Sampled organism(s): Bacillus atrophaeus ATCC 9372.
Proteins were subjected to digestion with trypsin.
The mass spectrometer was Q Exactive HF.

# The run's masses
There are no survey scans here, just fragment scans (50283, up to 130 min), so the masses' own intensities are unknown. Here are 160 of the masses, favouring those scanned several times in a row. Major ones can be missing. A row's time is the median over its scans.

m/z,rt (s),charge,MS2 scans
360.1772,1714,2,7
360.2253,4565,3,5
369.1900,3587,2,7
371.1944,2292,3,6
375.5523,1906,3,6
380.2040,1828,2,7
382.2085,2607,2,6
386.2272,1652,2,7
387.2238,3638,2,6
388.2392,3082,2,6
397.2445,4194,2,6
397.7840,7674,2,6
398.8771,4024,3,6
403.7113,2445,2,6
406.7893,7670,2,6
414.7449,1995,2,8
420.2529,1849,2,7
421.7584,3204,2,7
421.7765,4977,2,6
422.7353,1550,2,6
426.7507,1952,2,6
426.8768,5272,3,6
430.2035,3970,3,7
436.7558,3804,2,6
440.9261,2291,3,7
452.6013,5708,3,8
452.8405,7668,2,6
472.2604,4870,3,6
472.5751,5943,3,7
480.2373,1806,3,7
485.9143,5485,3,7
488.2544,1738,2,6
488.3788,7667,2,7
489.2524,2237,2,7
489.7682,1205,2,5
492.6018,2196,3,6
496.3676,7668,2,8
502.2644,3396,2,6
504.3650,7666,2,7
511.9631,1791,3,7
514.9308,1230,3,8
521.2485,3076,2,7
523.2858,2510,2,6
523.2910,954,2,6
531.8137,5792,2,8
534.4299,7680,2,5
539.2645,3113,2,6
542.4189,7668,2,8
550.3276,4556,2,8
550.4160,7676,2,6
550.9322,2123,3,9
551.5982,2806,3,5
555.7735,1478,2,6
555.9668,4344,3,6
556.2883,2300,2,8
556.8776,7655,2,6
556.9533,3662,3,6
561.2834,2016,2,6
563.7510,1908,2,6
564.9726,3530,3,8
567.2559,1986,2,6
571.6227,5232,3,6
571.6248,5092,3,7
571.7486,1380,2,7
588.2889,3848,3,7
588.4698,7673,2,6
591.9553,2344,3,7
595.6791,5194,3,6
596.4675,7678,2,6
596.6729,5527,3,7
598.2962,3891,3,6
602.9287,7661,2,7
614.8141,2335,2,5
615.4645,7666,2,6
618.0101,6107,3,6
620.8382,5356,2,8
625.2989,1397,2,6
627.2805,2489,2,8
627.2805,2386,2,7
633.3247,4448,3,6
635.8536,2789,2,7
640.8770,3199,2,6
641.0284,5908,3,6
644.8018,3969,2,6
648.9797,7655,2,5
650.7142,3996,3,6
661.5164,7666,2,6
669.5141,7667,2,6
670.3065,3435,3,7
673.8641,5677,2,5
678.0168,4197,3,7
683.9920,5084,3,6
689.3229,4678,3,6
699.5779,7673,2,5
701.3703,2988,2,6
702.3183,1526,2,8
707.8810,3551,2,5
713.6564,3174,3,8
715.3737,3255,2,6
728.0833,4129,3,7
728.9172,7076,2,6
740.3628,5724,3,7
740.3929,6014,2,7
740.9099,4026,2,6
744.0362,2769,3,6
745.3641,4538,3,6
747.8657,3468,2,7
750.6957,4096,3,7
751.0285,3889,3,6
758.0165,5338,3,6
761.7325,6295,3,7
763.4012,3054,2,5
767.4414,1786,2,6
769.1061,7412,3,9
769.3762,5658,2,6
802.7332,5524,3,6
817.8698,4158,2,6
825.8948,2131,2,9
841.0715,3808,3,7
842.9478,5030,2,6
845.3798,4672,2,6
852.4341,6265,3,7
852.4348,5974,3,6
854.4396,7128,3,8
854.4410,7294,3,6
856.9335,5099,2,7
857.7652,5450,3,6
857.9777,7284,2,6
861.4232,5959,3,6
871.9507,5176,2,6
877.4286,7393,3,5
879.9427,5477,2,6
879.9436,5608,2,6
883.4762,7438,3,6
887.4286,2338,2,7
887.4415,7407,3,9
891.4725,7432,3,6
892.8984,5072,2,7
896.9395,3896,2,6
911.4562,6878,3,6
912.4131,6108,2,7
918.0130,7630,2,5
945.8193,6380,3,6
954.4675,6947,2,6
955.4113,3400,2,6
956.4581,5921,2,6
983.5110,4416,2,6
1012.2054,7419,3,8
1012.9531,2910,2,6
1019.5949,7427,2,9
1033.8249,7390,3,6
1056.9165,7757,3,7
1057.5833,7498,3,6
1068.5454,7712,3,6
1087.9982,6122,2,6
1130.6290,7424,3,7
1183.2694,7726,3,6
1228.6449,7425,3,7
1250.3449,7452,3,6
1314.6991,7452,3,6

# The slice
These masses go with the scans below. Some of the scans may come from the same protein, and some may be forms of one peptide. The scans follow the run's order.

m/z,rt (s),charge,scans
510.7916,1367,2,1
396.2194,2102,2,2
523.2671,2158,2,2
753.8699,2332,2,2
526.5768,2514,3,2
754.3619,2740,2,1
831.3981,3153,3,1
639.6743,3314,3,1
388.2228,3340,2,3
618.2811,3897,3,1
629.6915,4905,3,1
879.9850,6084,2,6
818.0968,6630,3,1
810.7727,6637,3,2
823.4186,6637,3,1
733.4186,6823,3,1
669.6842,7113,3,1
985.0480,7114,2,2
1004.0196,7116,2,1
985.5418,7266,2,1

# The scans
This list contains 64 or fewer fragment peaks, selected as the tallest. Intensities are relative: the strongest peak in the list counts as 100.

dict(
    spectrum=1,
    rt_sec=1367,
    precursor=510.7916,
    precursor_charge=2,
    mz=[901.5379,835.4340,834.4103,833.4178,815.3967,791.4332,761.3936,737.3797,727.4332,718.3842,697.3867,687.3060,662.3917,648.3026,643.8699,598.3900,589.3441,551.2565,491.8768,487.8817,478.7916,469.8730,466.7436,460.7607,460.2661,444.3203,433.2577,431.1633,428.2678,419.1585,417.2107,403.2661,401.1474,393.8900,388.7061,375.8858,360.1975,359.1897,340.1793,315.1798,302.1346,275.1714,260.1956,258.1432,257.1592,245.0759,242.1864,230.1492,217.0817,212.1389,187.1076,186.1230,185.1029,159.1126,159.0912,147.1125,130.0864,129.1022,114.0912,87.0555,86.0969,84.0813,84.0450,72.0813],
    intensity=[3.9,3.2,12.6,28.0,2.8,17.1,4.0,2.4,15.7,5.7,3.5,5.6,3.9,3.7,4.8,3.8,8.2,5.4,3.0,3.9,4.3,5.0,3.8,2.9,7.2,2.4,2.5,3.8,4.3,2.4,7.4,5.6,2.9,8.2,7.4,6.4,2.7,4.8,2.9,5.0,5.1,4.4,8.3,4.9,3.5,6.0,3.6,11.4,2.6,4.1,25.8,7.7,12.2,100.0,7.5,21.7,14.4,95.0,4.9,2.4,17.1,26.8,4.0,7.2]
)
Best match: TKEM[Oxidation]AAILK
Estimated confidence: 99%
Ion assignments: 84.05 -> immonium E-H2O | 84.08 -> immonium K-NH3 | 86.10 -> immonium L/I | 129.10 -> y1-H2O | 130.09 -> y1-NH3 | 147.11 -> y1 | 212.14 -> b2-H2O | 230.15 -> b2 | 242.19 -> y2-H2O | 260.20 -> y2 | 359.19 -> b3 | 428.27 -> y8-CH4SO²⁺ | 444.32 -> y4 | 460.27 -> y8²⁺ | 478.79 -> prec-CH4SO²⁺ | 598.39 -> y6-CH4SO | 648.30 -> b6 | 662.39 -> y6 | 697.39 -> b7-CH4SO | 727.43 -> y7-CH4SO | 761.39 -> b7 | 791.43 -> y7
Likely also present: SVDEWKQK/2 at m/z 510.26, with 187.11 -> b2 | 275.17 -> y2 | 302.13 -> b3 | 403.27 -> y3 | 589.34 -> y4 | 718.38 -> y5 | 833.42 -> y6

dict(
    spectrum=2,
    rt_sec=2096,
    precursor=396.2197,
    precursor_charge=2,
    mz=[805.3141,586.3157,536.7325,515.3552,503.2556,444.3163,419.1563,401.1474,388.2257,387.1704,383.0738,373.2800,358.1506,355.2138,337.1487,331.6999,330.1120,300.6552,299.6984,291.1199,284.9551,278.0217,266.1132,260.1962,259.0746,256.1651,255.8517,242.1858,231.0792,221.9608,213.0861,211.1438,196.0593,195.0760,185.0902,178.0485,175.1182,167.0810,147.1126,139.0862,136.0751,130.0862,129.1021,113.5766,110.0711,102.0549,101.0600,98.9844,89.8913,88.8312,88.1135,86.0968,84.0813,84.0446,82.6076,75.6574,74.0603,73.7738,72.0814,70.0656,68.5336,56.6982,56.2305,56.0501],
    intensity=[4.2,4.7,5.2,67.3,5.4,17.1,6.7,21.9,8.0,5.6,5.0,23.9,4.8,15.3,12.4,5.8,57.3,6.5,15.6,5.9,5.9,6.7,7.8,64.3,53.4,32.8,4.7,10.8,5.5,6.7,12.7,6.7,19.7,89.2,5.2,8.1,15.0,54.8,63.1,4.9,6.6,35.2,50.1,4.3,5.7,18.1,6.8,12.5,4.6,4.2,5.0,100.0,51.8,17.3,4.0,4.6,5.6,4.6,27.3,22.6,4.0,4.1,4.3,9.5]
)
Relative to scan 1, the neutral mass is about 229.14 Da lighter. Recurring here: that scan's y1, y2 and y4. Shifted by that mass: scan 1's b6 to 419.16 (b4 here).
Best match: EM[Oxidation]AAILK
Estimated confidence: 99%
Ion assignments: 84.04 -> immonium E-H2O | 84.08 -> immonium K-NH3 | 86.10 -> immonium L/I | 102.05 -> a1 | 129.10 -> y1-H2O | 130.09 -> y1-NH3 | 147.11 -> y1 | 213.09 -> b2-CH4SO | 242.19 -> y2-H2O | 256.17 -> internal AAI | 259.07 -> b2-H2O | 260.20 -> y2 | 299.70 -> y6-CH4SO²⁺ | 330.11 -> b3-H2O | 331.70 -> y6²⁺ | 373.28 -> y3 | 401.15 -> b4-H2O | 419.16 -> b4 | 444.32 -> y4 | 515.36 -> y5

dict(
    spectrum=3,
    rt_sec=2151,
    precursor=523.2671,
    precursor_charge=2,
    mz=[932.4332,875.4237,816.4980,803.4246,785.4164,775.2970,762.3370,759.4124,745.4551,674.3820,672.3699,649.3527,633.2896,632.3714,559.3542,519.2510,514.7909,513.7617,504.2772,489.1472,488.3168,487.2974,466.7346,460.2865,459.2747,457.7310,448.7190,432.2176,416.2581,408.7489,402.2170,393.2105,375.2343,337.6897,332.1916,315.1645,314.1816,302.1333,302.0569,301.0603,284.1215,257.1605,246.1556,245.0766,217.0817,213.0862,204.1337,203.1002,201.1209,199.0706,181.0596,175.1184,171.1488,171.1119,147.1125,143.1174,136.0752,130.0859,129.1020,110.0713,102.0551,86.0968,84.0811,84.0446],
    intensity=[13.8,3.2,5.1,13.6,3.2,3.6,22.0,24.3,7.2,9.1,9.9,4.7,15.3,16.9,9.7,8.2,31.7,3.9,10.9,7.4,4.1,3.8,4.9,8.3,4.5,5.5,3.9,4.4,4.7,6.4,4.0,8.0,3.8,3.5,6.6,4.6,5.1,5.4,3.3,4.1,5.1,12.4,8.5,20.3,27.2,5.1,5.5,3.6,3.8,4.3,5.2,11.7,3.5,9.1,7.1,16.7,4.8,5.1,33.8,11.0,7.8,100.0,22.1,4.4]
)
Best match: IGIENSGEAR
Estimated confidence: 99%
Ion assignments: 84.04 -> immonium E-H2O | 86.10 -> immonium L/I | 102.06 -> immonium E | 143.12 -> a2 | 171.11 -> b2 | 175.12 -> y1 | 246.16 -> y2 | 432.22 -> y4 | 519.25 -> y5 | 633.29 -> y6 | 762.34 -> y7 | 875.42 -> y8 | 932.43 -> y9

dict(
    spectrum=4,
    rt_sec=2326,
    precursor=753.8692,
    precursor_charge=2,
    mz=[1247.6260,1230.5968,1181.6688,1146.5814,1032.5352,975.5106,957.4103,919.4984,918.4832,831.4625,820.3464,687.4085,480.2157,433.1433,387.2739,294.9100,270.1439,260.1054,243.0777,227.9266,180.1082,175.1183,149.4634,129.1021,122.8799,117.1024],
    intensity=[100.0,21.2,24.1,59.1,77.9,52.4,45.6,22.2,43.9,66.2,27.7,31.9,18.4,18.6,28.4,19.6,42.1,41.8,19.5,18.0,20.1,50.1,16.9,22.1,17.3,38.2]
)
Best match: VC[Carbamidomethyl]TNGGSGSGGSVIVR
Estimated confidence: 99%
Ion assignments: 175.12 -> y1 | 260.11 -> b2 | 387.27 -> y3 | 687.41 -> y7 | 831.46 -> y9 | 918.48 -> y10 | 975.51 -> y11 | 1032.54 -> y12 | 1146.58 -> y13 | 1230.60 -> y14-NH3 | 1247.63 -> y14

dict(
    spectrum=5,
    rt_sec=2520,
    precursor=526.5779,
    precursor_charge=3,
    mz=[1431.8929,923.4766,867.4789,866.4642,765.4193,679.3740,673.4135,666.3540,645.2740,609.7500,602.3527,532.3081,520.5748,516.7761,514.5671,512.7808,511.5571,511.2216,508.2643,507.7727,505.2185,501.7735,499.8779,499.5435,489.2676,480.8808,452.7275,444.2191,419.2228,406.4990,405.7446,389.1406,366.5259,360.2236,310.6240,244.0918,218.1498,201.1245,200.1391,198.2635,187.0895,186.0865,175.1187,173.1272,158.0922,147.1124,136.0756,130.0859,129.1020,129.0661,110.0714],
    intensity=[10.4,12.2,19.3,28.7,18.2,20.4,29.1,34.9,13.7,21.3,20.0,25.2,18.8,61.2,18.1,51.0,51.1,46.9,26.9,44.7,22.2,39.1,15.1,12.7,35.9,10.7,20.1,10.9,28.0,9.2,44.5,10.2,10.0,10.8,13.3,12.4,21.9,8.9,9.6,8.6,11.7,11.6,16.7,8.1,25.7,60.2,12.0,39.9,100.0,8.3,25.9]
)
Best match: M[Oxidation]DEGEGAANVIDAAAK
Estimated confidence: 60%
Ion assignments: 129.10 -> y1-H2O | 130.09 -> y1-NH3 | 147.11 -> y1 | 200.14 -> y2-H2O | 201.12 -> y2-NH3 | 218.15 -> y2 | 360.22 -> y4 | 520.57 -> prec-H2O³⁺
Likely also present: AGDEFISGQK/2 at m/z 526.26, with 129.07 -> b2 | 244.09 -> b3 | 419.22 -> y4 | 532.31 -> y5 | 679.37 -> y6

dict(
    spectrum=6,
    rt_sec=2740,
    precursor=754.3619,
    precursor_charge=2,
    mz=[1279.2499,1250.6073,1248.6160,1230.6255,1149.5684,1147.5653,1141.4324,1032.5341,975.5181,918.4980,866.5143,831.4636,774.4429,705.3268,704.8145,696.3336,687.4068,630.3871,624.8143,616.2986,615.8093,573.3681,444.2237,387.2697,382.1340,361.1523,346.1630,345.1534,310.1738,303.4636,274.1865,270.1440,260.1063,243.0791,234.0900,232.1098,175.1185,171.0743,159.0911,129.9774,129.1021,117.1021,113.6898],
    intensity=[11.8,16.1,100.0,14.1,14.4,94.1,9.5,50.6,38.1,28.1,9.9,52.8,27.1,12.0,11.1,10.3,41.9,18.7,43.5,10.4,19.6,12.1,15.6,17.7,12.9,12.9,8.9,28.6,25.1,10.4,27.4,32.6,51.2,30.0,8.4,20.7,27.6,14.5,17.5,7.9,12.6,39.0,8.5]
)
Relative to scan 4, this peptide measures about 0.99 Da heavier. Recurring here: scan 4's b2, y1, y3, y7, y9, y10, y11 and y12. Moved by the same mass: that scan's y13 to 1147.57, y14 to 1248.62.
Best match: VC[Carbamidomethyl]TN[Deamidated]GGSGSGGSVIVR
Estimated confidence: 99%
Ion assignments: 175.12 -> y1 | 232.11 -> a2 | 260.11 -> b2 | 274.19 -> y2 | 361.15 -> b3 | 387.27 -> y3 | 573.37 -> y5 | 615.81 -> y14-H2O²⁺ | 616.30 -> y14-NH3²⁺ | 624.81 -> y14²⁺ | 630.39 -> y6 | 687.41 -> y7 | 774.44 -> y8 | 831.46 -> y9 | 918.50 -> y10 | 975.52 -> y11 | 1032.53 -> y12 | 1147.57 -> y13 | 1248.62 -> y14

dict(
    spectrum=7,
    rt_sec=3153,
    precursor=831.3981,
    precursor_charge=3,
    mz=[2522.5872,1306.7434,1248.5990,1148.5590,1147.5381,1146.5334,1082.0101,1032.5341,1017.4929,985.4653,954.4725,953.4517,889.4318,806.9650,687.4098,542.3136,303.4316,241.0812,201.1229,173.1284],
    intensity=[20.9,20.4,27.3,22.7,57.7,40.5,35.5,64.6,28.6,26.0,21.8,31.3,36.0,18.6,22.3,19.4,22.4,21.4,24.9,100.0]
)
Relative to scan 6, the neutral mass is about 984.46 Da heavier. The peaks in common include that scan's y7, y12 and y14.
Best match: SIEEQQNRVC[Carbamidomethyl]TN[Deamidated]GGSGSGGSVIVR
Estimated confidence: 85%
Ion assignments: 173.13 -> a2 | 201.12 -> b2 | 687.41 -> y7 | 889.43 -> y18²⁺ | 953.45 -> y19²⁺ | 985.47 -> b8 | 1017.49 -> y20²⁺ | 1032.53 -> y12 | 1082.01 -> y21²⁺ | 1146.53 -> y22²⁺ | 1248.60 -> y14

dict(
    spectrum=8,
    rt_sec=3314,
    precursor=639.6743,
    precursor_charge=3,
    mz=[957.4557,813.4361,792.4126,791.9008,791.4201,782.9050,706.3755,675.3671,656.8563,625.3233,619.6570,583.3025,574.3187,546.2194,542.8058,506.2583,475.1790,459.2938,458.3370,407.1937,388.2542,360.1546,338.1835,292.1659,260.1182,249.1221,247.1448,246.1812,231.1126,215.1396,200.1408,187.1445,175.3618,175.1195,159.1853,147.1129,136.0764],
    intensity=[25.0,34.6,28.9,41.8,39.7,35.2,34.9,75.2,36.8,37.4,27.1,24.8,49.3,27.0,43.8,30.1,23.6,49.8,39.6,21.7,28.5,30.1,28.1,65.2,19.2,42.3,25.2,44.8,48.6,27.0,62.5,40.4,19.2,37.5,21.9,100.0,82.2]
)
Best match: no peptide assigned

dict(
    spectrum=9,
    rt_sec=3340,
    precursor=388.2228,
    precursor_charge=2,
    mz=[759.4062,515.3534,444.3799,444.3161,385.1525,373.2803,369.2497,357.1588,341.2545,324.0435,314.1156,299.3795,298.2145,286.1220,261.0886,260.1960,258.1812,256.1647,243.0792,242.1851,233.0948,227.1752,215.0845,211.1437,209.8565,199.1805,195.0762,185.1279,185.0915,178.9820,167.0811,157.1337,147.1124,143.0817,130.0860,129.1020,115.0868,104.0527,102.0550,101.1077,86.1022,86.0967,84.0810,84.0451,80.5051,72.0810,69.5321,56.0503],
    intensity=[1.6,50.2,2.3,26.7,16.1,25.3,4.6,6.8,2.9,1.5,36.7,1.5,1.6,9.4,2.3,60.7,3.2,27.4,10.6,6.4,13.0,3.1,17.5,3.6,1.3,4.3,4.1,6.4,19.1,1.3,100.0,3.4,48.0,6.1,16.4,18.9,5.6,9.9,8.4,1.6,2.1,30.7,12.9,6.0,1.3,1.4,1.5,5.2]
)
Compared with scan 2, this peptide measures about 15.99 Da lighter. Recurring here: that scan's y1, y2, y3, y4 and y5.
Best match: EMAAILK
Estimated confidence: 99%
Ion assignments: 84.05 -> immonium E-H2O | 84.08 -> immonium K-NH3 | 86.10 -> immonium L/I | 101.11 -> immonium K | 102.06 -> a1 | 104.05 -> immonium M | 115.09 -> internal AA-CO | 129.10 -> y1-H2O | 130.09 -> y1-NH3 | 143.08 -> internal AA | 147.11 -> y1 | 157.13 -> internal AI-CO | 185.13 -> internal AI | 199.18 -> internal IL-CO | 227.18 -> internal IL | 233.09 -> a2 | 242.19 -> y2-H2O | 243.08 -> b2-H2O | 256.16 -> internal AAI | 258.18 -> y5²⁺ | 260.20 -> y2 | 261.09 -> b2 | 314.12 -> b3-H2O | 369.25 -> internal AAIL | 373.28 -> y3 | 385.15 -> b4-H2O | 444.32 -> y4 | 515.35 -> y5

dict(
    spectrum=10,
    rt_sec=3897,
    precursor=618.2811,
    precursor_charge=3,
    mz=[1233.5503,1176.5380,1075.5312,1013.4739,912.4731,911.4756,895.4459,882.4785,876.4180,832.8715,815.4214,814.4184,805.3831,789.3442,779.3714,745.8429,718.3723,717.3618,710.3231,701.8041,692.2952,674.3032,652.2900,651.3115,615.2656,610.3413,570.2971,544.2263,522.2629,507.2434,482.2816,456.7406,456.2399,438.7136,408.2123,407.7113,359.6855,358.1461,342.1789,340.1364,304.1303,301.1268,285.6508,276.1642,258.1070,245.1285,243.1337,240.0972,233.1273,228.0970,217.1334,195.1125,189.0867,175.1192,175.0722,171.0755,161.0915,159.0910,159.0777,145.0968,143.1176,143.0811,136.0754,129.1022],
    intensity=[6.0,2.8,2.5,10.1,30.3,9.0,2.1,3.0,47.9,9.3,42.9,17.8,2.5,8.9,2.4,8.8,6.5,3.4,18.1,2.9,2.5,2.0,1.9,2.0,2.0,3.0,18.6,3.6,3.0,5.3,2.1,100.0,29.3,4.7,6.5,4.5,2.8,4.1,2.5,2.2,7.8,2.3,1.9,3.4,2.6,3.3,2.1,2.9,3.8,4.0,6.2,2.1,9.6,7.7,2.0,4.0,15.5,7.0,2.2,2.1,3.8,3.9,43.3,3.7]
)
Best match: TSSSAWGYHPQEFAER
Estimated confidence: 99%
Ion assignments: 136.08 -> immonium Y | 159.09 -> immonium W | 161.09 -> a2 | 171.08 -> b2-H2O | 175.12 -> y1 | 189.09 -> b2 | 258.11 -> b3-H2O | 438.71 -> y7²⁺ | 507.24 -> y8²⁺ | 522.26 -> y4 | 544.23 -> internal WGYH | 651.31 -> y5 | 701.80 -> y11-NH3²⁺ | 710.32 -> y11²⁺ | 745.84 -> y12²⁺ | 779.37 -> y6 | 832.87 -> y14²⁺ | 876.42 -> y7 | 1013.47 -> y8 | 1176.54 -> y9 | 1233.55 -> y10
Likely also present: GTYPPFPNSPR/2 at m/z 616.81, with 159.08 -> b2 | 570.30 -> y5 | 717.36 -> y6 | 814.42 -> y7 | 911.48 -> y8

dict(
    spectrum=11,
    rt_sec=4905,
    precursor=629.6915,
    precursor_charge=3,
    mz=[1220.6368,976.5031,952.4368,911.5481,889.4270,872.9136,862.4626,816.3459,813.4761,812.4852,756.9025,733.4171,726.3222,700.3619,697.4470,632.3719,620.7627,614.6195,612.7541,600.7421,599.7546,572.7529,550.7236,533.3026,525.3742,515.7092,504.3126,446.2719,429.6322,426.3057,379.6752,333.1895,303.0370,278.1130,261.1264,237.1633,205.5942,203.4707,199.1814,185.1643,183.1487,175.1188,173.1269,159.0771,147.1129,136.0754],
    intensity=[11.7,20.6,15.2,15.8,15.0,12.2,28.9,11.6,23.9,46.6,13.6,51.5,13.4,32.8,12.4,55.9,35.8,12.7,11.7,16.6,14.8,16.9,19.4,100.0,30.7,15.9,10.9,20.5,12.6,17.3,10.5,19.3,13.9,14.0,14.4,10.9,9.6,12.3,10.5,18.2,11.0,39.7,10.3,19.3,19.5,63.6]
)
Best match: KALIVTADVNETVSLSAR
Estimated confidence: 99%
Ion assignments: 159.08 -> internal SA | 175.12 -> y1 | 333.19 -> y3 | 426.31 -> b4 | 446.27 -> y4 | 525.37 -> b5 | 533.30 -> y5 | 632.37 -> y6 | 733.42 -> y7 | 812.49 -> b8 | 862.46 -> y8 | 911.55 -> b9 | 976.50 -> y9

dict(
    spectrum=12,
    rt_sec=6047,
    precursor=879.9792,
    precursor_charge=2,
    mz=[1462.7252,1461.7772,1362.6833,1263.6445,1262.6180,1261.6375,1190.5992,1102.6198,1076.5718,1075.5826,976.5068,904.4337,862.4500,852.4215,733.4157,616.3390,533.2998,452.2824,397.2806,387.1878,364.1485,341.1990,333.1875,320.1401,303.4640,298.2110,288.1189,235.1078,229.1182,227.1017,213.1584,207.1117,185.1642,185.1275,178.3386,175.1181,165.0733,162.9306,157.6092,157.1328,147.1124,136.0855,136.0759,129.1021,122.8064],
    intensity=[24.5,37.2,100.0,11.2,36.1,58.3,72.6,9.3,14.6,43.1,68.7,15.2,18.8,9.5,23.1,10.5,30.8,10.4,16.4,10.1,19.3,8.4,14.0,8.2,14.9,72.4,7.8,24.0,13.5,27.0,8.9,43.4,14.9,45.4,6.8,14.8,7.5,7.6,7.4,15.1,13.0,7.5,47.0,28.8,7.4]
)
Compared with scan 11, the neutral mass is about 128.11 Da lighter. Recurring here: that scan's y1, y3, y5, y7, y8 and y9.
Best match: ALIVTADVNETVSLSAR
Estimated confidence: 90%
Ion assignments: 157.13 -> a2 | 175.12 -> y1 | 185.13 -> b2 | 185.16 -> internal IV-CO | 213.16 -> internal IV | 288.12 -> internal TAD | 298.21 -> b3 | 333.19 -> y3 | 387.19 -> internal VTAD | 397.28 -> b4 | 533.30 -> y5 | 733.42 -> y7 | 862.45 -> y8 | 976.51 -> y9 | 1075.58 -> y10 | 1190.60 -> y11 | 1261.64 -> y12 | 1362.68 -> y13 | 1461.78 -> y14

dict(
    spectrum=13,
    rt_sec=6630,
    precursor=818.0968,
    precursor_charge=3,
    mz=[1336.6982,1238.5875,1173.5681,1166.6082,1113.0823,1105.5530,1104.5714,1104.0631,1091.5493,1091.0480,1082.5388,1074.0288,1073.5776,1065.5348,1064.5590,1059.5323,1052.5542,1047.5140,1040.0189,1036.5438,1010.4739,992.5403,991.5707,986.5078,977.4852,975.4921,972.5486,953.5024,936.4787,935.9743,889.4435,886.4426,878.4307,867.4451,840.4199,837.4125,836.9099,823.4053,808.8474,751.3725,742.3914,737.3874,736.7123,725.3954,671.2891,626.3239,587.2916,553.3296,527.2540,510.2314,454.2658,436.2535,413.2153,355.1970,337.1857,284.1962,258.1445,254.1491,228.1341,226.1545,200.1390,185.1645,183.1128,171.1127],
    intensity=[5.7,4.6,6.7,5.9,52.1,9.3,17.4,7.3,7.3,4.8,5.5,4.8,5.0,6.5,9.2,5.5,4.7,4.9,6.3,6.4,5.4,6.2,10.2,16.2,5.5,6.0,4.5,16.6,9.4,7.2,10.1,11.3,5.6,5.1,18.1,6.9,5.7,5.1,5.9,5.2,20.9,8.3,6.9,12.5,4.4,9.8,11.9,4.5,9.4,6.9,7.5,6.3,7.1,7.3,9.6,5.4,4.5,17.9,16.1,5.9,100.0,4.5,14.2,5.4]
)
Best match: NIPGVTVVQADGINVLDVVNHEK + a sodium ion in place of a proton (+21.982 Da) (site open)
Estimated confidence: 90%
Ion assignments: 171.11 -> internal GI | 200.14 -> a2 | 228.13 -> b2 | 254.15 -> internal PGV | 258.14 -> y2-H2O | 355.20 -> internal PGVT | 413.22 -> y3 | 454.27 -> internal PGVTV | 510.23 -> y4-NH3 | 527.25 -> y4 | 553.33 -> internal PGVTVV | 626.32 -> y5 | 725.40 -> y6 | 742.39 -> y21³⁺ | 823.41 -> y7-NH3 | 836.91 -> y15²⁺ | 837.41 -> y15²⁺+i | 840.42 -> y7 | 886.44 -> y16²⁺ | 935.97 -> y17²⁺ | 936.48 -> y8-NH3 | 953.50 -> y8 | 977.49 -> y18-H2O²⁺ | 986.51 -> y18²⁺ | 1052.55 -> y9 | 1064.56 -> y20²⁺ | 1104.06 -> y21-H2O²⁺ | 1104.57 -> y21-NH3²⁺ | 1113.08 -> y21²⁺ | 1166.61 -> y10 | 1173.57 -> b12 | 1336.70 -> y12

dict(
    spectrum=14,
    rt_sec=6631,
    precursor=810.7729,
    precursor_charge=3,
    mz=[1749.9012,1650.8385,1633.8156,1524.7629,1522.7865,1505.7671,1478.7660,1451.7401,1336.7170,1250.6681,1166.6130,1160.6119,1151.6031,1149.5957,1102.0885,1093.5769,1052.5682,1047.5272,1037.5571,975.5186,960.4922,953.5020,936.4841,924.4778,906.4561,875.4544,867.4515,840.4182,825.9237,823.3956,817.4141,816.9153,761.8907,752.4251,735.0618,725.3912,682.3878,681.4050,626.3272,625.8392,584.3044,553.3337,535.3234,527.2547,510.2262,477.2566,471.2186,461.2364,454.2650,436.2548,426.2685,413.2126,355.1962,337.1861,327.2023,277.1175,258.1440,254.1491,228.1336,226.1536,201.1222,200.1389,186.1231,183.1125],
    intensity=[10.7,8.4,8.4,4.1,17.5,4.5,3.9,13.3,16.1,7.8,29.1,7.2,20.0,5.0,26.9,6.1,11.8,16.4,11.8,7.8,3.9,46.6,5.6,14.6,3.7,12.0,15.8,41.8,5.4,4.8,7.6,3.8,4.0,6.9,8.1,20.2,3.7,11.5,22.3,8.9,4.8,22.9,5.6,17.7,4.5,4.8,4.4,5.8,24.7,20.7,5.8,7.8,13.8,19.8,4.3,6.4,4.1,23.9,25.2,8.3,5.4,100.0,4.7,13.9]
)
Compared with scan 13, this peptide measures about 21.97 Da lighter. The peaks in common include that scan's y4, y5, y6, y7, y8, y9, y10 and y12. Shifted by that mass, divided by the ion's charge: scan 13's b12 to 1151.60, y15²⁺ to 825.92, y16²⁺ to 875.45, y18²⁺ to 975.52, y21²⁺ to 1102.09.
Best match: NIPGVTVVQADGINVLDVVNHEK
Estimated confidence: 99%
Ion assignments: 183.11 -> internal VT-H2O | 200.14 -> a2 | 201.12 -> internal VT | 228.13 -> b2 | 254.15 -> internal PGV | 258.14 -> y2-H2O | 327.20 -> internal VVQ | 355.20 -> internal PGVT | 413.21 -> y3 | 454.27 -> internal PGVTV | 477.26 -> y8²⁺ | 510.23 -> y4-NH3 | 527.25 -> y4 | 553.33 -> internal PGVTVV | 626.33 -> y5 | 725.39 -> y6 | 735.06 -> y21³⁺ | 761.89 -> y14²⁺ | 816.92 -> y15-H2O²⁺ | 817.41 -> y15-NH3²⁺ | 823.40 -> y7-NH3 | 825.92 -> y15²⁺ | 840.42 -> y7 | 875.45 -> y16²⁺ | 936.48 -> y8-NH3 | 953.50 -> y8 | 975.52 -> y18²⁺ | 1052.57 -> y9 | 1093.58 -> y21-NH3²⁺ | 1102.09 -> y21²⁺ | 1149.60 -> y10-NH3 | 1151.60 -> b12 | 1166.61 -> y10 | 1336.72 -> y12 | 1451.74 -> y13 | 1505.77 -> y14-NH3 | 1522.79 -> y14 | 1633.82 -> y15-NH3 | 1650.84 -> y15 | 1749.90 -> y16
Likely also present: AIFEISDEINGLATK/2 at m/z 810.93, with 461.24 -> b4 | 960.49 -> y9 | 1047.53 -> y10 | 1160.61 -> y11

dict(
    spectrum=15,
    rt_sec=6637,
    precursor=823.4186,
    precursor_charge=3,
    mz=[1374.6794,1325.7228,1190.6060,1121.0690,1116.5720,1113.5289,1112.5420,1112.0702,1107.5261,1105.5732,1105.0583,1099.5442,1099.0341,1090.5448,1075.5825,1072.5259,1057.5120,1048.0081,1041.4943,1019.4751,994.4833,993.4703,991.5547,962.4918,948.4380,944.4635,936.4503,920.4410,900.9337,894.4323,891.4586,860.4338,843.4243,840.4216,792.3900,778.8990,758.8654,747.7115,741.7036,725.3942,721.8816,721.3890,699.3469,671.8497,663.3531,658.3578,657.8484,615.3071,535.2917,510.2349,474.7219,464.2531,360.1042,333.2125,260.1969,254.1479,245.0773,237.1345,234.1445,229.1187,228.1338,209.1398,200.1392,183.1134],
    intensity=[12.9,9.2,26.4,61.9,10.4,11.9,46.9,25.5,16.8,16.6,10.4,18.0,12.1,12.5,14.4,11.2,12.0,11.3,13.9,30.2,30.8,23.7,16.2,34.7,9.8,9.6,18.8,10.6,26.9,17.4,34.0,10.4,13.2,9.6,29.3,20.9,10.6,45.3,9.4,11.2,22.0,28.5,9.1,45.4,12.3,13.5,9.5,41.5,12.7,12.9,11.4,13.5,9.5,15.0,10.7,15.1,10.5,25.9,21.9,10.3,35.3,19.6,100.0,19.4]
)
Best match: NIPGVTVVQADGINVLDVVNHEK + a calcium ion in place of two protons (+37.947 Da) (site open)
Estimated confidence: 40%
Ion assignments: 200.14 -> a2 | 228.13 -> b2 | 254.15 -> internal PGV | 464.25 -> b5-NH3 | 510.23 -> y4-NH3 | 725.39 -> y6 | 747.71 -> y21³⁺ | 840.42 -> y7 | 894.43 -> y16²⁺ | 994.48 -> y18²⁺ | 1072.53 -> y20²⁺ | 1112.07 -> y21-H2O²⁺ | 1112.54 -> y21-NH3²⁺ | 1121.07 -> y21²⁺

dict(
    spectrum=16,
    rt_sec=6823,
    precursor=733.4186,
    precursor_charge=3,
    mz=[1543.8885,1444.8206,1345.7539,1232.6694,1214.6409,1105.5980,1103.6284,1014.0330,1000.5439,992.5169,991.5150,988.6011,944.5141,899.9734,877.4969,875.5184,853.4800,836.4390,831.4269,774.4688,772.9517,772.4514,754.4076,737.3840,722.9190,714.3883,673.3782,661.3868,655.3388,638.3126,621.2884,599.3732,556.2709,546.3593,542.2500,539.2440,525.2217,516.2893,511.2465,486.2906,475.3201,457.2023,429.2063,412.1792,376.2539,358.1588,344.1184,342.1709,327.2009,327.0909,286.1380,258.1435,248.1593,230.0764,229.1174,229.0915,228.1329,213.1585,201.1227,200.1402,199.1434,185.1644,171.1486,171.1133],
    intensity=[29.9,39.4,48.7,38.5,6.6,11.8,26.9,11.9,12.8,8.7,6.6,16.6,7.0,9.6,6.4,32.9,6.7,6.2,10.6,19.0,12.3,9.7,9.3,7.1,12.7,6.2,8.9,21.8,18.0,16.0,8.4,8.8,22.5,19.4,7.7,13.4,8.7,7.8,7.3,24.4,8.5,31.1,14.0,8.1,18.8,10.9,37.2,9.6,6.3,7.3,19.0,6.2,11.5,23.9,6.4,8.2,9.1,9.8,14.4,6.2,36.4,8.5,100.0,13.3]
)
Best match: VVDNNIVVLEDLTLDAVKTK
Estimated confidence: 90%
Ion assignments: 171.11 -> internal AV | 171.15 -> a2 | 185.16 -> internal IV-CO | 199.14 -> b2 | 200.14 -> internal NI-CO | 201.12 -> internal DL-CO | 213.16 -> internal IV | 228.13 -> internal NI | 229.09 -> internal NN | 229.12 -> internal DL | 230.08 -> internal DN | 248.16 -> y2 | 286.14 -> internal DAV | 327.20 -> internal NIV | 344.12 -> internal DNN | 358.16 -> internal LED | 376.25 -> y3 | 457.20 -> internal DNNI | 475.32 -> y4 | 486.29 -> y9-NH3²⁺ | 542.25 -> b5 | 546.36 -> y5 | 638.31 -> b6-NH3 | 655.34 -> b6 | 661.39 -> y6 | 673.38 -> y12²⁺ | 722.92 -> y13²⁺ | 737.38 -> b7-NH3 | 754.41 -> b7 | 772.45 -> y14²⁺ | 772.95 -> y14²⁺+i | 774.47 -> y7 | 853.48 -> b8 | 875.52 -> y8 | 877.50 -> y16-NH3²⁺ | 988.60 -> y9 | 1000.54 -> y18²⁺ | 1103.63 -> y10 | 1232.67 -> y11 | 1345.75 -> y12 | 1444.82 -> y13 | 1543.89 -> y14

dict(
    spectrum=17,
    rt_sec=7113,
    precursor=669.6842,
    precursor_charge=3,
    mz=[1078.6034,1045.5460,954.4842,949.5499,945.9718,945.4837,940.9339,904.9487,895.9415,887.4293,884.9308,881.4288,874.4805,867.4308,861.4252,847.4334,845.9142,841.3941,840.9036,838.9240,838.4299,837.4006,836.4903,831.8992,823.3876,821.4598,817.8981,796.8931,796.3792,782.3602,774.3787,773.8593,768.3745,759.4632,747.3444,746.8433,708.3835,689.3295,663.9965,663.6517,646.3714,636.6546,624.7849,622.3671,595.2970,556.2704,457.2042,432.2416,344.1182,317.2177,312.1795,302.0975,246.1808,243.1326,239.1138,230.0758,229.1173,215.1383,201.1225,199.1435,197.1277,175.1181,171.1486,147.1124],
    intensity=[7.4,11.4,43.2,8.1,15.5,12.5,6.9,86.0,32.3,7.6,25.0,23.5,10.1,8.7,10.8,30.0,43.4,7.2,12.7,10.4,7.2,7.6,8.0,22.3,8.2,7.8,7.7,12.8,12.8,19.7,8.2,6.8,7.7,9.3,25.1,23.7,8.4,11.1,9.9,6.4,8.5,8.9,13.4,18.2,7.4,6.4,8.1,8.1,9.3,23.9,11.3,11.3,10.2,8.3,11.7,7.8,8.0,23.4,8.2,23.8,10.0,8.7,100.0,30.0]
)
Best match: VVDNNIVVLEDLTLDAVK with a calcium ion in place of two protons (+37.947 Da) (unlocalised)
Estimated confidence: 90%
Ion assignments: 147.11 -> y1 | 171.15 -> a2 | 197.13 -> internal LT-H2O | 199.14 -> b2 | 201.12 -> internal DL-CO | 215.14 -> internal LT | 229.12 -> internal DL | 230.08 -> internal DN | 246.18 -> y2 | 317.22 -> y3 | 344.12 -> internal DNN | 432.24 -> y4 | 457.20 -> internal DNNI | 636.65 -> y17³⁺ | 646.37 -> y6 | 759.46 -> y7 | 838.43 -> y15-H2O²⁺ | 838.92 -> y15-NH3²⁺ | 847.43 -> y15²⁺ | 874.48 -> y8 | 895.94 -> y16-H2O²⁺ | 904.95 -> y16²⁺ | 945.48 -> y17-H2O²⁺ | 945.97 -> y17-NH3²⁺ | 954.48 -> y17²⁺

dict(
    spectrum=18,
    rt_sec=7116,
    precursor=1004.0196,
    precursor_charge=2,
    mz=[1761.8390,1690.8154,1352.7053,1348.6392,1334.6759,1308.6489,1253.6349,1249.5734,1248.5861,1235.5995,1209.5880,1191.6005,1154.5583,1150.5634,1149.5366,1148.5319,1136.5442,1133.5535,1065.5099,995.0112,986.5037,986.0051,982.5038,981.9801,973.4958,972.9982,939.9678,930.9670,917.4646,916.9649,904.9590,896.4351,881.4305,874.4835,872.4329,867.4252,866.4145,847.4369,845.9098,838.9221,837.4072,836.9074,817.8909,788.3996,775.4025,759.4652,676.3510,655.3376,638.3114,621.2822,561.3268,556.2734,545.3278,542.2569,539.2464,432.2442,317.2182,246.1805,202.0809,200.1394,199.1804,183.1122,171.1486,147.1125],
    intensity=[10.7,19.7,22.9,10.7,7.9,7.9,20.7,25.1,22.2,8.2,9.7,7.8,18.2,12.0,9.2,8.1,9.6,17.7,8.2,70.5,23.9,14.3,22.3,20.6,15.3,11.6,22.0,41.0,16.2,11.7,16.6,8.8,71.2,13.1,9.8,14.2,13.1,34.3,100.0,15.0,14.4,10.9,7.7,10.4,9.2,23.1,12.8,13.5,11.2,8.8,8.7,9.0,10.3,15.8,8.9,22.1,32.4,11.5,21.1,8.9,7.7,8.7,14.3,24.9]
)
The same neutral mass as scan 17, at another charge and at about the same time. Recurring here: scan 17's y1, y2, y3, y4, y7, y8, y15²⁺ and y16²⁺.
Best match: VVDNNIVVLEDLTLDAVK + a calcium ion in place of two protons (+37.947 Da) (site open)
Estimated confidence: 90%
Ion assignments: 147.11 -> y1 | 171.15 -> a2 | 246.18 -> y2 | 317.22 -> y3 | 432.24 -> y4 | 542.26 -> b5 | 545.33 -> y5 | 638.31 -> b6-NH3 | 655.34 -> b6 | 759.47 -> y7 | 838.92 -> y15-NH3²⁺ | 847.44 -> y15²⁺ | 874.48 -> y8 | 896.44 -> y16-NH3²⁺ | 904.96 -> y16²⁺ | 995.01 -> prec-H2O²⁺ | 1133.55 -> b10 | 1136.54 -> y10-H2O | 1154.56 -> y10 | 1235.60 -> y11-H2O | 1248.59 -> b11 | 1253.63 -> y11 | 1334.68 -> y12-H2O | 1352.71 -> y12 | 1690.82 -> b15 | 1761.84 -> b16

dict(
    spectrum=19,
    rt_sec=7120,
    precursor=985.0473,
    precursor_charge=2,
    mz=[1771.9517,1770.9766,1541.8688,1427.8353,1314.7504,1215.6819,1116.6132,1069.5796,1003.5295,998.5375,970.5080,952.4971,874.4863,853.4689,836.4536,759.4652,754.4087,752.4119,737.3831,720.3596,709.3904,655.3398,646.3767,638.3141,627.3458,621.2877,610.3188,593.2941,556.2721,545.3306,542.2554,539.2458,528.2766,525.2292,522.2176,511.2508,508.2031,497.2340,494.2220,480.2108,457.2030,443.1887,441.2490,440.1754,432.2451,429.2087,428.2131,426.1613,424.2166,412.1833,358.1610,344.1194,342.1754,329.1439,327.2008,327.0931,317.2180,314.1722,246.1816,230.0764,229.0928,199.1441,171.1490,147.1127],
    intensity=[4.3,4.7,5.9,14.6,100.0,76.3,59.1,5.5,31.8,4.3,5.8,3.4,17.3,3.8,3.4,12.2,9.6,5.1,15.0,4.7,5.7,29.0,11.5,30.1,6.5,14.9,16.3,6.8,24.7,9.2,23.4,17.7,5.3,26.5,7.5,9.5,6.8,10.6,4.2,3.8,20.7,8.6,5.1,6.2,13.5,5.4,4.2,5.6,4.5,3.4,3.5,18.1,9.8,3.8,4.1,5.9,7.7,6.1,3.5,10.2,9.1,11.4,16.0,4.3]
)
Relative to scan 18, this peptide measures about 37.94 Da lighter. The peaks in common include that scan's b6, y1, y2, y3, y4, y5, y7 and y8. Shifted by that mass: scan 18's y10 to 1116.61, y11 to 1215.68, y12 to 1314.75.
Best match: VVDNNIVVLEDLTLDAVK
Estimated confidence: 99%
Ion assignments: 147.11 -> y1 | 171.15 -> a2 | 199.14 -> b2 | 229.09 -> internal NN | 230.08 -> internal DN | 246.18 -> y2 | 314.17 -> b3 | 317.22 -> y3 | 327.20 -> internal NIV | 329.14 -> internal VDN | 342.18 -> internal NNI | 344.12 -> internal DNN | 358.16 -> internal LED | 428.21 -> b4 | 432.25 -> y4 | 443.19 -> internal VDNN | 457.20 -> internal DNNI | 525.23 -> b5-NH3 | 542.26 -> b5 | 545.33 -> y5 | 627.35 -> a6 | 638.31 -> b6-NH3 | 646.38 -> y6 | 655.34 -> b6 | 737.38 -> b7-NH3 | 754.41 -> b7 | 759.47 -> y7 | 836.45 -> b8-NH3 | 853.47 -> b8 | 874.49 -> y8 | 1003.53 -> y9 | 1116.61 -> y10 | 1215.68 -> y11 | 1314.75 -> y12 | 1427.84 -> y13 | 1541.87 -> y14

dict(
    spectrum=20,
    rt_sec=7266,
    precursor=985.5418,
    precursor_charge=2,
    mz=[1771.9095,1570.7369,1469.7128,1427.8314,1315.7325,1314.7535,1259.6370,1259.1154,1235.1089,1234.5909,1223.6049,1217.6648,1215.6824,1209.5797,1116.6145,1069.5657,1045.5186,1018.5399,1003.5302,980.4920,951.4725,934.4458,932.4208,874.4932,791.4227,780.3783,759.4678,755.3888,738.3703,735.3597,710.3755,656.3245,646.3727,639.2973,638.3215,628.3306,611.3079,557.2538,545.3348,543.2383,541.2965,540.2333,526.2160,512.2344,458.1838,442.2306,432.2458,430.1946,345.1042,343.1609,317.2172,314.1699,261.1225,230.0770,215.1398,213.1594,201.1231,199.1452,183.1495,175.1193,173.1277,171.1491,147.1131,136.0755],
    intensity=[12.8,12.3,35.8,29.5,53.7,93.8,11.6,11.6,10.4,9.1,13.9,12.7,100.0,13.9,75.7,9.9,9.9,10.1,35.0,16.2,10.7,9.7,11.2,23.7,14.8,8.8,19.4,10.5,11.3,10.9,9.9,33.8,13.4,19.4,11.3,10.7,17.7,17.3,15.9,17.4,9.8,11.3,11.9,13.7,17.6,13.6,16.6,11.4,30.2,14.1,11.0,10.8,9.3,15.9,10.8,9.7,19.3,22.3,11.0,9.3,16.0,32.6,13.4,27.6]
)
Relative to scan 19, the neutral mass is about 0.99 Da heavier. The peaks in common include that scan's y6, y7, y8, y9, y10, y11, y12 and y13. Moved by the same mass: that scan's b5 to 543.24, b6 to 656.32, b7 to 755.39.
Best match: VVDN[Deamidated]NIVVLEDLTLDAVK
Estimated confidence: 75%
Next best: VVDNN[Deamidated]IVVLEDLTLDAVK 25%
Ion assignments (top candidate): 147.11 -> y1 | 171.15 -> a2 | 199.15 -> b2 | 213.16 -> internal IV | 215.14 -> internal LT | 230.08 -> internal N[Deamidated]N | 314.17 -> b3 | 317.22 -> y3 | 343.16 -> internal N[Deamidated]NI | 345.10 -> internal DN[Deamidated]N | 432.25 -> y4 | 442.23 -> internal N[Deamidated]NIV | 526.22 -> b5-NH3 | 543.24 -> b5 | 545.33 -> y5 | 628.33 -> a6 | 638.32 -> b6-H2O | 639.30 -> b6-NH3 | 646.37 -> y6 | 656.32 -> b6 | 738.37 -> b7-NH3 | 755.39 -> b7 | 759.47 -> y7 | 874.49 -> y8 | 1003.53 -> y9 | 1116.61 -> y10 | 1215.68 -> y11 | 1314.75 -> y12 | 1427.83 -> y13 | 1771.91 -> y16

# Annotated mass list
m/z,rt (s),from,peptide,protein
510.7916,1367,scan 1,TKEM[Oxidation]AAILK,rplD
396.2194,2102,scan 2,EM[Oxidation]AAILK,rplD
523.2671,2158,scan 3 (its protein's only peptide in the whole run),IGIENSGEAR,Putative 3-methyladenine DNA glycosylase (A0ABM5M2I8) (rests on one peptide)
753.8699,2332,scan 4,VC[Carbamidomethyl]TNGGSGSGGSVIVR,YkzH (A0ABM5LV36)
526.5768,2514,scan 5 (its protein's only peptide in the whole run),M[Oxidation]DEGEGAANVIDAAAK (uncertain),"Nucleoside permease (A0ABM5M0M5), if the peptide is right (rests on one peptide)"
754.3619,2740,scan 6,VC[Carbamidomethyl]TN[Deamidated]GGSGSGGSVIVR,YkzH (A0ABM5LV36)
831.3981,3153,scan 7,SIEEQQNRVC[Carbamidomethyl]TN[Deamidated]GGSGSGGSVIVR,YkzH (A0ABM5LV36)
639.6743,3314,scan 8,not assigned,-
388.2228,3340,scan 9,EMAAILK,rplD
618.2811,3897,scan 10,TSSSAWGYHPQEFAER,YkzH (A0ABM5LV36)
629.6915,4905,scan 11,KALIVTADVNETVSLSAR,rplD
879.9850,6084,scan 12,ALIVTADVNETVSLSAR,rplD
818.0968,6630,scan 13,NIPGVTVVQADGINVLDVVNHEK with a sodium ion in place of a proton (+21.982 Da) (unlocalised),rplD
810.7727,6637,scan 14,NIPGVTVVQADGINVLDVVNHEK,rplD
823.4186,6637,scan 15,NIPGVTVVQADGINVLDVVNHEK + a calcium ion in place of two protons (+37.947 Da) (site open) (only a guess),"rplD, if the peptide is right"
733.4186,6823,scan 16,VVDNNIVVLEDLTLDAVKTK,rplD
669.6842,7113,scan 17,"VVDNNIVVLEDLTLDAVK plus a calcium ion in place of two protons (+37.947 Da), site not determined",rplD
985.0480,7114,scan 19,VVDNNIVVLEDLTLDAVK,rplD
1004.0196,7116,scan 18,VVDNNIVVLEDLTLDAVK with a calcium ion in place of two protons (+37.947 Da) (unlocalised),rplD
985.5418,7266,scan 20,VVDN[Deamidated]NIVVLEDLTLDAVK (site uncertain),rplD

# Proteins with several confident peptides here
- Scans 1, 2, 9, 11, 12, 13, 14, 16, 17, 18, 19 and 20: 7 peptides of Large ribosomal subunit protein uL4 (rplD, A0ABM5M3N9). These scans cover residues 118-144 and 151-191 of its 207 residues. Scan 15 may belong here too.
- Scans 4, 6, 7 and 10: 3 peptides of YkzH (BATR1942_03695, A0ABM5LV36). These scans cover residues 16-31 and 55-78 of its 79 residues.